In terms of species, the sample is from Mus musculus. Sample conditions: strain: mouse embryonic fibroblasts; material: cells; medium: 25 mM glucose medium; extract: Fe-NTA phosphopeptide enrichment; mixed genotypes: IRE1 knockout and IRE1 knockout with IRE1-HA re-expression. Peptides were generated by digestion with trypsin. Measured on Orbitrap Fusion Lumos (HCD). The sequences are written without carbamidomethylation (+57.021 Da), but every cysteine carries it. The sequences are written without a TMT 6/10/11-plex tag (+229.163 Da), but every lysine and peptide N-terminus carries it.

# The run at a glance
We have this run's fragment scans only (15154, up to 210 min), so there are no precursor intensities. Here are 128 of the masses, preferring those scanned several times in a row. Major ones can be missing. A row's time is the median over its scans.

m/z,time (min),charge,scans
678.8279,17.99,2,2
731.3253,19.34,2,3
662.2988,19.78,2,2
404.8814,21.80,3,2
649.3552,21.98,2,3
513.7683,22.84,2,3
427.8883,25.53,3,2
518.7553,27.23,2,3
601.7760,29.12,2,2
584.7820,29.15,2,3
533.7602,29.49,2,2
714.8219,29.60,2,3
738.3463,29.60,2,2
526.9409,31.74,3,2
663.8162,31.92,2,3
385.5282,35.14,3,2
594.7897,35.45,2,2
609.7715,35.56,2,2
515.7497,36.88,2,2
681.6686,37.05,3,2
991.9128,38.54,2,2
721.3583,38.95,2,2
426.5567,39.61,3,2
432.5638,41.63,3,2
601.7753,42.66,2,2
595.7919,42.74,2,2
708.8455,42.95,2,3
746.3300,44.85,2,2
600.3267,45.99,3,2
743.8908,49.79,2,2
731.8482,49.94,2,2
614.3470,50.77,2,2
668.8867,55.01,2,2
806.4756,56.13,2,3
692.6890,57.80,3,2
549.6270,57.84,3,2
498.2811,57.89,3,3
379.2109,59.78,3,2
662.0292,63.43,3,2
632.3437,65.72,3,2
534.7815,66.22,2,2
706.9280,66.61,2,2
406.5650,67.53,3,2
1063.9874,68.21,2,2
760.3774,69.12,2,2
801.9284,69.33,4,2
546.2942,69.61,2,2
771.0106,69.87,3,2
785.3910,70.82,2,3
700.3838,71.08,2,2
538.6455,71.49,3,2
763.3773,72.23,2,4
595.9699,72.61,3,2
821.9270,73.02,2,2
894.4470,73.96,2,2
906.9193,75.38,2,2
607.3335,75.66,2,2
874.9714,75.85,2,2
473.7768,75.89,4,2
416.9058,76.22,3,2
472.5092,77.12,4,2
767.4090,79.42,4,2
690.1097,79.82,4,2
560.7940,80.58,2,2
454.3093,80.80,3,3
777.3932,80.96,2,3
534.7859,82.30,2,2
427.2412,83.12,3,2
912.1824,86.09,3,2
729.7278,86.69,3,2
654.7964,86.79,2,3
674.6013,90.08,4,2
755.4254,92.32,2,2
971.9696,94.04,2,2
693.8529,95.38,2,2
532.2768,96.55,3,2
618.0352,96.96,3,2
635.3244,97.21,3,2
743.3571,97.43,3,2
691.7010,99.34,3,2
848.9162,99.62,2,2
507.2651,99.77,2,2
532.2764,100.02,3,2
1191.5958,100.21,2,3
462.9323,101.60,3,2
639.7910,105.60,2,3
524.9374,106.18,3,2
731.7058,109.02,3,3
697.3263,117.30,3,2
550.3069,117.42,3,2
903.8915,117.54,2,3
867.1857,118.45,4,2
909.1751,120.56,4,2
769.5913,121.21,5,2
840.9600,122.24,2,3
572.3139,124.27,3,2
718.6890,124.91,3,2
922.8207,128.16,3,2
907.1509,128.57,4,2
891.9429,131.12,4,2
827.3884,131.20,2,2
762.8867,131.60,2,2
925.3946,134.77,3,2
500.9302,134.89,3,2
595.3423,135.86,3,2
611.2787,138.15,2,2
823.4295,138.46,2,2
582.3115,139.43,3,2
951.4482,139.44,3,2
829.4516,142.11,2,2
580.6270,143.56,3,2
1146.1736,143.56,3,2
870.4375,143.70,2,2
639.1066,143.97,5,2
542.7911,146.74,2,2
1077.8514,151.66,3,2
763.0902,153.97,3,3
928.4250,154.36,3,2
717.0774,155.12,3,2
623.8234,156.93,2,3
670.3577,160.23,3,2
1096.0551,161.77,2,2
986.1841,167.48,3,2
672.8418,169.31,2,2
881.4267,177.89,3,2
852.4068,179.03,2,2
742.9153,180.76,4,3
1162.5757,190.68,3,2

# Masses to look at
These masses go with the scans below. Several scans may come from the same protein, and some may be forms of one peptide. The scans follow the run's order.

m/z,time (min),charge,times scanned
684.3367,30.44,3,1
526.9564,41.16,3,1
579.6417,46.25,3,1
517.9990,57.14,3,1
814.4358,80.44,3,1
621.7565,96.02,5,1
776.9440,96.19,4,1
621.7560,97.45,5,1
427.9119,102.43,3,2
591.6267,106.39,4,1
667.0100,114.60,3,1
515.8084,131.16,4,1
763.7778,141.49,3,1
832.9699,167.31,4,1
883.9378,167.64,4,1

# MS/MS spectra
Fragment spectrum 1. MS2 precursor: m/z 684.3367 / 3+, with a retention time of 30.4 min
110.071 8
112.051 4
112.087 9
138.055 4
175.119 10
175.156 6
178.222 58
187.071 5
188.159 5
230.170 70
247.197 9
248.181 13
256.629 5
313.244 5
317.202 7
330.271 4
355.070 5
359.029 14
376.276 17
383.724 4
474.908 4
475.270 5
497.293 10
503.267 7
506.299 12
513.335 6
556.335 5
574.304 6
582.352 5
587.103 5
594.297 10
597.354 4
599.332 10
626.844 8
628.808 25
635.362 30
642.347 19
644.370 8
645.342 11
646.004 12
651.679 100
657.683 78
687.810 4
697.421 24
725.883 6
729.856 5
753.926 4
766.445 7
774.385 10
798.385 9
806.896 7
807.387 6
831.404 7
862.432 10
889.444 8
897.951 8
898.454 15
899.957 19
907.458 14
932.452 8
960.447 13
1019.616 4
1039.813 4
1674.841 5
Annotation:
mz,ion
110.07,Imm-H
112.09,Imm-R-NH3
230.17,whole tag
317.20,b1
376.28,y1
383.72,y5-H3PO4²⁺
475.27,a3
497.29,y7-H3PO4²⁺
503.27,b3
513.34,y2
574.30,b4
582.35,y3-H2O
594.30,b10²⁺
628.81,b11-H3PO4²⁺
645.34,b5
651.68,precursor-H3PO4³⁺
697.42,y4
725.88,y12-H3PO4²⁺
766.45,y5-H3PO4
774.39,b6
831.40,b7
932.45,a8
960.45,b8
Candidate peptides:
1. SGEAAEGEARS[Phospho]PSHK (almost certain)
From: E3 SUMO-protein ligase CBX4 (Cbx4, O55187)

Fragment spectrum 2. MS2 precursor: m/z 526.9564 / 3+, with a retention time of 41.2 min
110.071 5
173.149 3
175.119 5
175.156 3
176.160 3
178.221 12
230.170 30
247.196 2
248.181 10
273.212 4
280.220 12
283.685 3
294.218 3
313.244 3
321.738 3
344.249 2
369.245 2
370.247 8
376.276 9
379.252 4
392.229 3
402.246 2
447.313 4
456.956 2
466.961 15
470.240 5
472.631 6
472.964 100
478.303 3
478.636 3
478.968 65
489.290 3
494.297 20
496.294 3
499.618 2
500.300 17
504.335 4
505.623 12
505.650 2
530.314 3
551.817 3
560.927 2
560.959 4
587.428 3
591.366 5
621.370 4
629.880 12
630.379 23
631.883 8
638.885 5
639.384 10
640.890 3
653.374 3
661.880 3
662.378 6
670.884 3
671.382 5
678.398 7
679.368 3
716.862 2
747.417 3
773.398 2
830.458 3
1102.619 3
Annotation:
mz,ion
230.17,whole tag
294.22,b1²⁺
376.28,y1
402.25,b3-H3PO4²⁺
447.31,y2
494.30,precursor-H3PO4³⁺
504.34,y3
505.62,precursor-CH4SO³⁺
587.43,b1
591.37,y4
678.40,y5
747.42,y6-H3PO4
Candidate peptides:
1. KM[Oxidation]S[Phospho]SSGAK (highly likely)
From: 2',3'-cyclic-nucleotide 3'-phosphodiesterase (Cnp, P16330)

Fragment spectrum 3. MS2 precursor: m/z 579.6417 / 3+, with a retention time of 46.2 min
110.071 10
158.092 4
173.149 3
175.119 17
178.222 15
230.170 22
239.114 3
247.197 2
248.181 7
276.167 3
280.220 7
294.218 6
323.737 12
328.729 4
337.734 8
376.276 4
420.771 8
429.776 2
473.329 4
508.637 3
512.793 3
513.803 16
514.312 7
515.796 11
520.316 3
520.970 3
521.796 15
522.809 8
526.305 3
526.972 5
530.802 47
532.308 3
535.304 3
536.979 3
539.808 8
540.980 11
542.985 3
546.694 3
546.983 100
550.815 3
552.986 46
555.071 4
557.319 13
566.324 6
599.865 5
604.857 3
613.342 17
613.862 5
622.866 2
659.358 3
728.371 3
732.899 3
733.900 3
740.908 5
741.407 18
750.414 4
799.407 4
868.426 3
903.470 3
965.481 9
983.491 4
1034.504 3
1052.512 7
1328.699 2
Annotation:
mz,ion
110.07,Imm-H
158.09,y1-NH3
175.12,y1
230.17,whole tag
239.11,internal-HT
276.17,y2
294.22,b1²⁺
328.73,b2-H3PO4²⁺
420.77,b4-H3PO4²⁺
513.80,b6-H3PO4²⁺
526.31,y4
546.98,precursor-H3PO4³⁺
557.32,b7-H3PO4²⁺
613.34,y5
613.86,b8-H3PO4²⁺
728.37,y6
799.41,y7
868.43,y8-H2O
965.48,y9-H2O
983.49,y9
1052.51,y10-H3PO4
Candidate peptides:
1. KS[Phospho]PSADSIHTR (more likely than not)
2. KSPS[Phospho]ADSIHTR (less likely)
Positional isomers that this scan does not fully resolve.
From: Phosphatidylinositide phosphatase SAC2 (Inpp5f, Q8CDA1)

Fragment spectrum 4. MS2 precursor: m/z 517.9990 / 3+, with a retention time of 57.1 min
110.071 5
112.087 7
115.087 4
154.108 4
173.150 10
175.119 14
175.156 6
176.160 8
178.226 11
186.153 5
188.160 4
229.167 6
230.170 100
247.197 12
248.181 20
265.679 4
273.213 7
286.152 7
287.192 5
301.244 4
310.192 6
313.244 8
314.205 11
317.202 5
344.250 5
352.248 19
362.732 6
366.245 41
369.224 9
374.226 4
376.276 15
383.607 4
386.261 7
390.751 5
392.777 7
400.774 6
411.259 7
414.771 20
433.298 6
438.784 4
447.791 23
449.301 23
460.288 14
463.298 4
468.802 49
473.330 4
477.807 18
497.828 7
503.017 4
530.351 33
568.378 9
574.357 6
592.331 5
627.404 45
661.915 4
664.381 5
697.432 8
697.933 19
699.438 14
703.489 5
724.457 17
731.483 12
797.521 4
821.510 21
Annotation:
mz,ion
230.17,whole tag
265.68,y3²⁺
314.21,y4²⁺
317.20,b1
362.73,y5²⁺
366.25,b3²⁺
374.23,b2
376.28,y1
411.26,y6²⁺
414.77,b4²⁺
433.30,y2
463.30,b5²⁺
530.35,y3
627.40,y4
703.49,a3
724.46,y5
731.48,b3
821.51,y6
Candidate peptides:
1. SGKPPPPGK (almost certain)
From: E3 SUMO-protein ligase CBX4 (Cbx4, O55187)

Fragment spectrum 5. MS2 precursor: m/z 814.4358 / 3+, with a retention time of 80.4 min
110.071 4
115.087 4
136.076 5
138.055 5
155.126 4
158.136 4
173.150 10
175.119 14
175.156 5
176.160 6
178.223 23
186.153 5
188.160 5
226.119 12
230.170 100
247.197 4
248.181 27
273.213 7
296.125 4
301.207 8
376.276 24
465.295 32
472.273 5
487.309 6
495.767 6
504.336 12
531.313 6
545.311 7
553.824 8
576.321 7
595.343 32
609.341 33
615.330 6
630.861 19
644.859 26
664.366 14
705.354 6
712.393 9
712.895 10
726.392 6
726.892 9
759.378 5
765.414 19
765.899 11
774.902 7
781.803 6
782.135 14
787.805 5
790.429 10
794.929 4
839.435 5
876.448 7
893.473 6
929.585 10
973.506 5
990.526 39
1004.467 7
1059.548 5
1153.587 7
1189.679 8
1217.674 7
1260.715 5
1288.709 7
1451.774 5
Annotation:
mz,ion
136.08,Imm-Y
226.12,internal-PQ
230.17,whole tag
273.21,a1
301.21,b1
376.28,y1
465.30,b5²⁺
487.31,y2-NH3
495.77,y6²⁺
504.34,y2
545.31,b6²⁺
609.34,b7²⁺
644.86,b8²⁺
664.37,y3
726.39,b9²⁺
726.89,b9²⁺ M+1
765.41,y4
876.45,y5-NH3
893.47,y5
929.59,b5
973.51,y6-NH3
990.53,y6
1153.59,y7
1189.68,a7
1217.67,b7
1260.72,a8
1288.71,b8
1451.77,b9
Candidate peptides:
1. AGKVDCQAYPQTCQK (almost certain)
From: DnaJ homolog subfamily C member 10 (Dnajc10, Q9DC23)

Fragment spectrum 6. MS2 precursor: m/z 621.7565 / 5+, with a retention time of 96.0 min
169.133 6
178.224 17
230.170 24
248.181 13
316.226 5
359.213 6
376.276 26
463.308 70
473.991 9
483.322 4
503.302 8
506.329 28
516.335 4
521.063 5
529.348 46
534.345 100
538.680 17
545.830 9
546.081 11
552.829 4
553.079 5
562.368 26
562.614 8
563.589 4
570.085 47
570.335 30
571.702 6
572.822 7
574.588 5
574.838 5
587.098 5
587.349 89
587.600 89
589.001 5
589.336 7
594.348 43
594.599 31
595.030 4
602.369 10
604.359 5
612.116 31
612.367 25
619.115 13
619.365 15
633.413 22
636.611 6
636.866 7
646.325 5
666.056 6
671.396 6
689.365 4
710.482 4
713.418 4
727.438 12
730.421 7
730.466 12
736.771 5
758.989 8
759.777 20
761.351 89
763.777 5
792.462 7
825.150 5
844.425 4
Annotation:
mz,ion
230.17,whole tag
359.21,b1
376.28,y1
463.31,y2
516.34,y3-H2O
534.35,y3
633.41,y4
646.33,b4
671.40,b12³⁺
710.48,internal-VRKP
730.47,y5
736.77,b14³⁺
761.35,b5
Candidate peptides:
1. ETGEDVRKPKPSPVS[Phospho]PVASK (about even)
2. ETGEDVRKPKPS[Phospho]PVSPVASK (about even)
Positional isomers that this scan does not fully resolve.
From: E3 ubiquitin-protein ligase RNF213 (Rnf213, E9Q555)

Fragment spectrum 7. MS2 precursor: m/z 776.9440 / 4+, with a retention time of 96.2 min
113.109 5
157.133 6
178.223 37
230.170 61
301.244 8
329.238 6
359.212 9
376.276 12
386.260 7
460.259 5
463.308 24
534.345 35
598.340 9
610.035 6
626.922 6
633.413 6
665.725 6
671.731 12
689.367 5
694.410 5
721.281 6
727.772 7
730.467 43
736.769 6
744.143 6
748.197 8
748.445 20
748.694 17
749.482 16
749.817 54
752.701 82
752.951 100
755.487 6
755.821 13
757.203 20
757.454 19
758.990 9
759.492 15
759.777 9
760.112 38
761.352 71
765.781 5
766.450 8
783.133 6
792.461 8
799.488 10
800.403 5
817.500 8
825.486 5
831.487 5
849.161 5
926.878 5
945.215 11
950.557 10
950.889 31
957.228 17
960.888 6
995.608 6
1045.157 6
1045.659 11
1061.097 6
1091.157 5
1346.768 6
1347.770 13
Annotation:
mz,ion
230.17,whole tag
359.21,b1
376.28,y1
460.26,b2
463.31,y2
534.35,y3
610.04,b10³⁺
633.41,y4
730.47,y5
736.77,b14³⁺
761.35,b5
799.49,y6-H3PO4
817.50,y12-H3PO4²⁺
995.61,y8-H3PO4
Candidate peptides:
1. ETGEDVRKPKPSPVS[Phospho]PVASK (about even)
2. ETGEDVRKPKPS[Phospho]PVSPVASK (about even)
Positional isomers that this scan does not fully resolve.
From: E3 ubiquitin-protein ligase RNF213 (Rnf213, E9Q555)

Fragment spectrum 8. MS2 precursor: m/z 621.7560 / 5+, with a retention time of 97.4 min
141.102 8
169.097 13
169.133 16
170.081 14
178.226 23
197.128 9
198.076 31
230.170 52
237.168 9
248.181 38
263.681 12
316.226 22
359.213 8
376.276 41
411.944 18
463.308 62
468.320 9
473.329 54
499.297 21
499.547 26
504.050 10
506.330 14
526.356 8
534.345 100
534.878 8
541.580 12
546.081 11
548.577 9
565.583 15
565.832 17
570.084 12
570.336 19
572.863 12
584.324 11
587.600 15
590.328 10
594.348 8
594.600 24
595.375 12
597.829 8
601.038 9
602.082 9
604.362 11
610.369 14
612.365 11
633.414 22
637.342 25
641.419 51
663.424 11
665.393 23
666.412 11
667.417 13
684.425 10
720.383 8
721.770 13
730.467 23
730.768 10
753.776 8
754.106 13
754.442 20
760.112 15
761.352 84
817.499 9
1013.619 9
Annotation:
mz,ion
230.17,whole tag
359.21,b1
376.28,y1
463.31,y2
534.35,y3
633.41,y4
730.47,y5
761.35,b5
817.50,y6
1013.62,y8
Candidate peptides:
1. ETGEDVRKPKPS[Phospho]PVSPVASK (highly likely)
From: E3 ubiquitin-protein ligase RNF213 (Rnf213, E9Q555)

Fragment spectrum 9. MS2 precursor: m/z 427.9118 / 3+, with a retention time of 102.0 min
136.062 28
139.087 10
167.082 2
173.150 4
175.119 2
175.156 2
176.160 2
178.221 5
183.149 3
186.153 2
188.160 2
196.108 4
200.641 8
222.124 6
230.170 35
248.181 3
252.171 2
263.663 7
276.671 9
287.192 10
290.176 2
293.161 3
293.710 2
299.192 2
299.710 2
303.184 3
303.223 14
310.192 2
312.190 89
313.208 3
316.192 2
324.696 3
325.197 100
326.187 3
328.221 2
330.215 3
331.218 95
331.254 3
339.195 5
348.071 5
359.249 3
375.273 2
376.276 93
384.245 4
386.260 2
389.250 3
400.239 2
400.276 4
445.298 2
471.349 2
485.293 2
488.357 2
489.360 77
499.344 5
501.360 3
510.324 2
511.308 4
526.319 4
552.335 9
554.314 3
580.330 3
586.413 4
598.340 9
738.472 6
Annotation:
mz,ion
230.17,whole tag
287.19,b1
293.71,y3²⁺
328.22,y4-H3PO4²⁺
359.25,y1-NH3
376.28,y1
400.28,b2
471.35,y2-H2O
489.36,y2
511.31,b3-H2O
586.41,y3
598.34,b4-H3PO4
Candidate peptides:
1. GLES[Phospho]PLK (almost certain)
From: Phosphatidylinositide phosphatase SAC2 (Inpp5f, Q8CDA1)

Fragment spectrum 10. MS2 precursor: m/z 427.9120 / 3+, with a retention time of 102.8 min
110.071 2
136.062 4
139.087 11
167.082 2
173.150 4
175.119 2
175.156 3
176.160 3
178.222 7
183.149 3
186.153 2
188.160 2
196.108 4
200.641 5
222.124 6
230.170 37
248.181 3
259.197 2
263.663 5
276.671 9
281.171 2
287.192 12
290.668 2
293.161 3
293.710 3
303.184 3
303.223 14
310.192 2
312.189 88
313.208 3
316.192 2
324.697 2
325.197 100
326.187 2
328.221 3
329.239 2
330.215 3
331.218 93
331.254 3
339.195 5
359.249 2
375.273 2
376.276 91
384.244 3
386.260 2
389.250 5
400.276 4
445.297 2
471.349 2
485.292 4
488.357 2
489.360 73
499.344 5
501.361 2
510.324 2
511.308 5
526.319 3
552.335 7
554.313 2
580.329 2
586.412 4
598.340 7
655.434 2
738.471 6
Same precursor as scan 9. Shared peaks include scan 9's b1, b2, y1, y2, y3 and y3²⁺.
Annotation:
mz,ion
230.17,whole tag
259.20,a1
287.19,b1
293.71,y3²⁺
328.22,y4-H3PO4²⁺
359.25,y1-NH3
376.28,y1
400.28,b2
471.35,y2-H2O
489.36,y2
511.31,b3-H2O
586.41,y3
598.34,b4-H3PO4
655.43,y4-H3PO4
Candidate peptides:
1. GLES[Phospho]PLK (almost certain)
From: Phosphatidylinositide phosphatase SAC2 (Inpp5f, Q8CDA1)

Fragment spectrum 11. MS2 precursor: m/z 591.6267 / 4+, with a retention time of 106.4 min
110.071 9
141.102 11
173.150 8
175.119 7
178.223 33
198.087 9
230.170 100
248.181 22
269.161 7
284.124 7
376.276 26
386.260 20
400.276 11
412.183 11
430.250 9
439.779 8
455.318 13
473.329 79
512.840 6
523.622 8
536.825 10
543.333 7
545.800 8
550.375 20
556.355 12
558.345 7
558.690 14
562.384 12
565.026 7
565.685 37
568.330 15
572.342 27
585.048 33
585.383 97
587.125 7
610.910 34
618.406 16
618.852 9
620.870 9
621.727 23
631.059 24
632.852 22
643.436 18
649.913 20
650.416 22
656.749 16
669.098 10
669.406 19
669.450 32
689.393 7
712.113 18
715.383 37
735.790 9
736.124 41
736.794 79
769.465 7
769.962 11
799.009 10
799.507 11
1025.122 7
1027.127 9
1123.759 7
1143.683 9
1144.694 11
Annotation:
mz,ion
230.17,whole tag
376.28,y1
430.25,b2
455.32,y2-H2O
473.33,y2
536.83,b6²⁺
543.33,b3
550.38,y9³⁺
562.38,y6²⁺
565.69,b10³⁺
572.34,b7²⁺
587.13,precursor-H2O⁴⁺
610.91,y7²⁺
620.87,b8²⁺
631.06,b12³⁺
669.10,y13³⁺
669.45,y4
715.38,b5
1123.76,y6
1143.68,b7
1144.69,b7 M+1
Candidate peptides:
1. EALGDKAPPKPVPK (almost certain)
From: Ribosome production factor 1 (Rpf1, Q7TND5)

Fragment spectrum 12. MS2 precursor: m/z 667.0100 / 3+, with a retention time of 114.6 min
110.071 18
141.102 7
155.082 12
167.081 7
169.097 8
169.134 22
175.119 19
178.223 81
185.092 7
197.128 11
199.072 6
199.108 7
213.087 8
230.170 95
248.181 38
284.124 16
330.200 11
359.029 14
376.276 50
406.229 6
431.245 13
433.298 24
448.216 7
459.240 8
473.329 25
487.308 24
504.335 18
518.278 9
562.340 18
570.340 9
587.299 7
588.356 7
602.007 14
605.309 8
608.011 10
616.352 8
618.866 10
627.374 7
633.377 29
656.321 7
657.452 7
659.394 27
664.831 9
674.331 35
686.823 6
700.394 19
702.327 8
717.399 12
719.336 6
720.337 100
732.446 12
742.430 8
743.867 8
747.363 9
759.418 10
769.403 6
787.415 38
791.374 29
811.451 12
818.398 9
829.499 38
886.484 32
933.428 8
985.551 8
Annotation:
mz,ion
230.17,whole tag
284.12,internal-PEG
330.20,y4²⁺
376.28,y1
431.25,a2
433.30,y2
459.24,b2
562.34,y3
656.32,b4-H2O
659.39,y4
674.33,b4
742.43,y5-H3PO4
759.42,a5
769.40,b5-H2O
787.42,b5
886.48,b6
985.55,b7
Candidate peptides:
1. NDNTLVVSST[Phospho]PEGK (about even)
2. NDNTLVVS[Phospho]STPEGK (less likely)
3. NDNTLVVSS[Phospho]TPEGK (less likely)
Positional isomers that this scan does not fully resolve.
From: E3 ubiquitin-protein ligase RNF213 (Rnf213, E9Q555)

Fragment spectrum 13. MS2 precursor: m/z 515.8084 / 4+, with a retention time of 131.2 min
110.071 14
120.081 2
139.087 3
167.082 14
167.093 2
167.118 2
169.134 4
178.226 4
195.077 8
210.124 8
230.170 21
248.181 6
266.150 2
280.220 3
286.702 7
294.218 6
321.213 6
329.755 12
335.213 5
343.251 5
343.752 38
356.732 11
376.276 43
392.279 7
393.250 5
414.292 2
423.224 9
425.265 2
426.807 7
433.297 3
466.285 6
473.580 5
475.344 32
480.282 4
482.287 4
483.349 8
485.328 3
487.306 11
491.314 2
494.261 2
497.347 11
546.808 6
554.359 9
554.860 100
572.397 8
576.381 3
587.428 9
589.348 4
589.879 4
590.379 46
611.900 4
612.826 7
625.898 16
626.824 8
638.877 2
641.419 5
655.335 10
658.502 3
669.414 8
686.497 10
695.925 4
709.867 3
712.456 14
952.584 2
Annotation:
mz,ion
230.17,whole tag
286.70,y3²⁺
294.22,b1²⁺
321.21,y4-H3PO4²⁺
343.75,b2²⁺
356.73,y5-H3PO4²⁺
376.28,y1
392.28,b3²⁺
423.22,internal-PPID
475.34,y2
491.31,precursor-H3PO4⁴⁺
494.26,internal-PPIDA
497.35,b5²⁺
554.86,b6²⁺
572.40,y3
587.43,b1
590.38,b7²⁺
625.90,b8²⁺
638.88,y11-H3PO4²⁺
641.42,y4-H3PO4
658.50,a2
686.50,b2
695.93,b10-H3PO4²⁺
712.46,y5-H3PO4
Candidate peptides:
1. KVPPIDAAAS[Phospho]PVK (almost certain)
From: E3 ubiquitin-protein ligase RNF213 (Rnf213, E9Q555)

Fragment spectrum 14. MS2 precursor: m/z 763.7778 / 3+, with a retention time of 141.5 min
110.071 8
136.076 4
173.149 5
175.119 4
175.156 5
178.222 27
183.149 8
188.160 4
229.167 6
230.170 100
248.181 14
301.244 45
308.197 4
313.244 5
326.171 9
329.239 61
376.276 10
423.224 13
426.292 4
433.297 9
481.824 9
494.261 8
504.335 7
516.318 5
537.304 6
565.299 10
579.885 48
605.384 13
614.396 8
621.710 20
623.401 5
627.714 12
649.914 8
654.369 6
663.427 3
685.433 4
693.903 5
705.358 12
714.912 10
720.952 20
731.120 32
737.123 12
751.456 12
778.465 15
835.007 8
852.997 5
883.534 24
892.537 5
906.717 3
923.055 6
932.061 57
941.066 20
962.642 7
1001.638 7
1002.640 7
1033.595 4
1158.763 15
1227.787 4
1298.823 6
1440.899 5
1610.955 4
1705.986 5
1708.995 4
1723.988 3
Annotation:
mz,ion
230.17,whole tag
301.24,a1
308.20,internal-PPI
326.17,internal-PID
329.24,b1
376.28,y1
423.22,internal-PPID
426.29,b2
433.30,y2
481.82,y5²⁺
494.26,internal-PPIDA
504.34,y3
565.30,internal-PPIDAA
579.89,y7²⁺
605.38,y4
614.40,y8-H3PO4²⁺
649.91,y9-H3PO4²⁺
654.37,y15³⁺
685.43,y10-H3PO4²⁺
720.95,y11-H3PO4²⁺
731.12,precursor-H3PO4³⁺
751.46,b5
778.47,y12-H3PO4²⁺
835.01,y13-H3PO4²⁺
883.53,y14-H3PO4²⁺
932.06,y15-H3PO4²⁺
962.64,y5
1033.60,b9-H3PO4
1158.76,y7
1227.79,y8-H3PO4
1298.82,y9-H3PO4
1440.90,y11-H3PO4
Candidate peptides:
1. VPPIDAAAS[Phospho]PVKTAGK (almost certain)
From: E3 ubiquitin-protein ligase RNF213 (Rnf213, E9Q555)

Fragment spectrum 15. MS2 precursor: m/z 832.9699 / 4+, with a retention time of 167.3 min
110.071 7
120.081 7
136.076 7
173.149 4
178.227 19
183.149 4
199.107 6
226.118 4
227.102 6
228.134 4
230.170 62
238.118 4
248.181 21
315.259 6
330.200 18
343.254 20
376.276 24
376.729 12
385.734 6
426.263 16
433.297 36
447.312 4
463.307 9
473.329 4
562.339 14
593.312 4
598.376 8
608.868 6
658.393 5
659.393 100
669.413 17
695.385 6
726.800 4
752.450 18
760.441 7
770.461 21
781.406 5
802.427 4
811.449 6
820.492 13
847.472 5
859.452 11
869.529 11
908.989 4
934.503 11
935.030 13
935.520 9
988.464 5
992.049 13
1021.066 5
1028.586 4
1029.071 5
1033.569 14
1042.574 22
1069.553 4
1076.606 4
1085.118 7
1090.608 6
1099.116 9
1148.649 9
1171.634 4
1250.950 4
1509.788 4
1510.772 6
Annotation:
mz,ion
199.11,internal-TP
227.10,internal-PE
228.13,internal-VQ
230.17,whole tag
315.26,a1
330.20,y4²⁺
343.25,b1
376.28,y1
433.30,y2
562.34,y3
598.38,b4
659.39,y4
669.41,b5
752.45,b6-H2O
760.44,y5
770.46,b6
820.49,b12²⁺
847.47,y6
869.53,b7
934.50,y7
935.03,b14²⁺
992.05,b15²⁺
1033.57,y8
1042.57,b16²⁺
1090.61,b17-NH3²⁺
1099.12,b17²⁺
1148.65,b18²⁺
Candidate peptides:
1. LPSAATVQGDLKNDNTLVVSSTPEGK (almost certain)
From: E3 ubiquitin-protein ligase RNF213 (Rnf213, E9Q555)

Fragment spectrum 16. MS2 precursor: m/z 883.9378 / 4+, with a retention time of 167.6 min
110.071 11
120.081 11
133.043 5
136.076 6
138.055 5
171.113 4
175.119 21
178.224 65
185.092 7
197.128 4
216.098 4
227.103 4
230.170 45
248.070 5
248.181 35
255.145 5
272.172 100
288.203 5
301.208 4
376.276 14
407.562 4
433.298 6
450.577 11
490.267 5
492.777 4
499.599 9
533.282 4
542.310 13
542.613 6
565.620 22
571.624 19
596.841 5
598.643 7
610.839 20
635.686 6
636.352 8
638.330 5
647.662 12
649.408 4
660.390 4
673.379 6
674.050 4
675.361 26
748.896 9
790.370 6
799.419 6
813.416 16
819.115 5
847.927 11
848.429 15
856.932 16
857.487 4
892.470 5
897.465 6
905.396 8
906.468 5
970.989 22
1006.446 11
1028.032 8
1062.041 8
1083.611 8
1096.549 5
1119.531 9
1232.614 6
Annotation:
mz,ion
110.07,Imm-H
120.08,Imm-F
133.04,Imm-C(cam)
175.12,y1
197.13,internal-PV
216.10,internal-SQ
230.17,whole tag
248.07,internal-SC
255.15,y2-NH3
272.17,y2
407.56,b9³⁺
450.58,b10³⁺
492.78,b7²⁺
499.60,b11³⁺
542.31,b8²⁺
542.61,b12³⁺
571.62,b13³⁺
610.84,b9²⁺
647.66,b15³⁺
675.36,b10²⁺
748.90,b11²⁺
790.37,y7
813.42,b12²⁺
847.93,b13-H2O²⁺
848.43,b13-H2O²⁺ M+1
856.93,b13²⁺
897.47,b14-H2O²⁺
905.40,y8
906.47,b14²⁺
970.99,b15²⁺
1006.45,y9
1062.04,b17-H2O²⁺
1083.61,b8
1119.53,y10
1232.61,y11
Candidate peptides:
1. SSNRNPVVHEFESVELSCIITDSQTSDPR (almost certain)
From: Junctional adhesion molecule C (Jam3, Q9D8B7)

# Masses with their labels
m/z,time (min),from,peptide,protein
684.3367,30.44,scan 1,SGEAAEGEARS[Phospho]PSHK,Cbx4
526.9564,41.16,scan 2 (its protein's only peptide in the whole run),KM[Oxidation]S[Phospho]SSGAK,Cnp (rests on one peptide)
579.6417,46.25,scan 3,KS[Phospho]PSADSIHTR (site uncertain),Inpp5f
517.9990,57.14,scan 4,SGKPPPPGK,Cbx4
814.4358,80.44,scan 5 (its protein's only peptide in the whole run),AGKVDCQAYPQTCQK,Dnajc10 (rests on one peptide)
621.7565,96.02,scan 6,ETGEDVRKPKPSPVS[Phospho]PVASK (site uncertain),Rnf213
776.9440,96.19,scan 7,ETGEDVRKPKPSPVS[Phospho]PVASK (site uncertain),Rnf213
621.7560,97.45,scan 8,ETGEDVRKPKPS[Phospho]PVSPVASK,Rnf213
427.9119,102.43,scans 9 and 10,GLES[Phospho]PLK,Inpp5f
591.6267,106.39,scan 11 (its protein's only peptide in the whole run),EALGDKAPPKPVPK,Rpf1 (rests on one peptide)
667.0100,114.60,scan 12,NDNTLVVSST[Phospho]PEGK (site uncertain),Rnf213
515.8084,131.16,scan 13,KVPPIDAAAS[Phospho]PVK,Rnf213
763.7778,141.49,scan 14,VPPIDAAAS[Phospho]PVKTAGK,Rnf213
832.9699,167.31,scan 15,LPSAATVQGDLKNDNTLVVSSTPEGK,Rnf213
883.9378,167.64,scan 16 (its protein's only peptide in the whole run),SSNRNPVVHEFESVELSCIITDSQTSDPR,Jam3 (rests on one peptide)

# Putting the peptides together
- Scans 1 and 4: 2 peptides of E3 SUMO-protein ligase CBX4 (Cbx4, O55187). These scans cover residues 138-146 and 281-295 of its 551 residues.
- Scans 3, 9 and 10: 2 peptides of Phosphatidylinositide phosphatase SAC2 (Inpp5f, Q8CDA1). These scans cover residues 933-950 of its 1132 residues.
- Scans 6, 7, 8, 12, 13, 14 and 15: 5 peptides of E3 ubiquitin-protein ligase RNF213 (Rnf213, E9Q555). These scans cover residues 25-50 and 243-279 of its 5148 residues.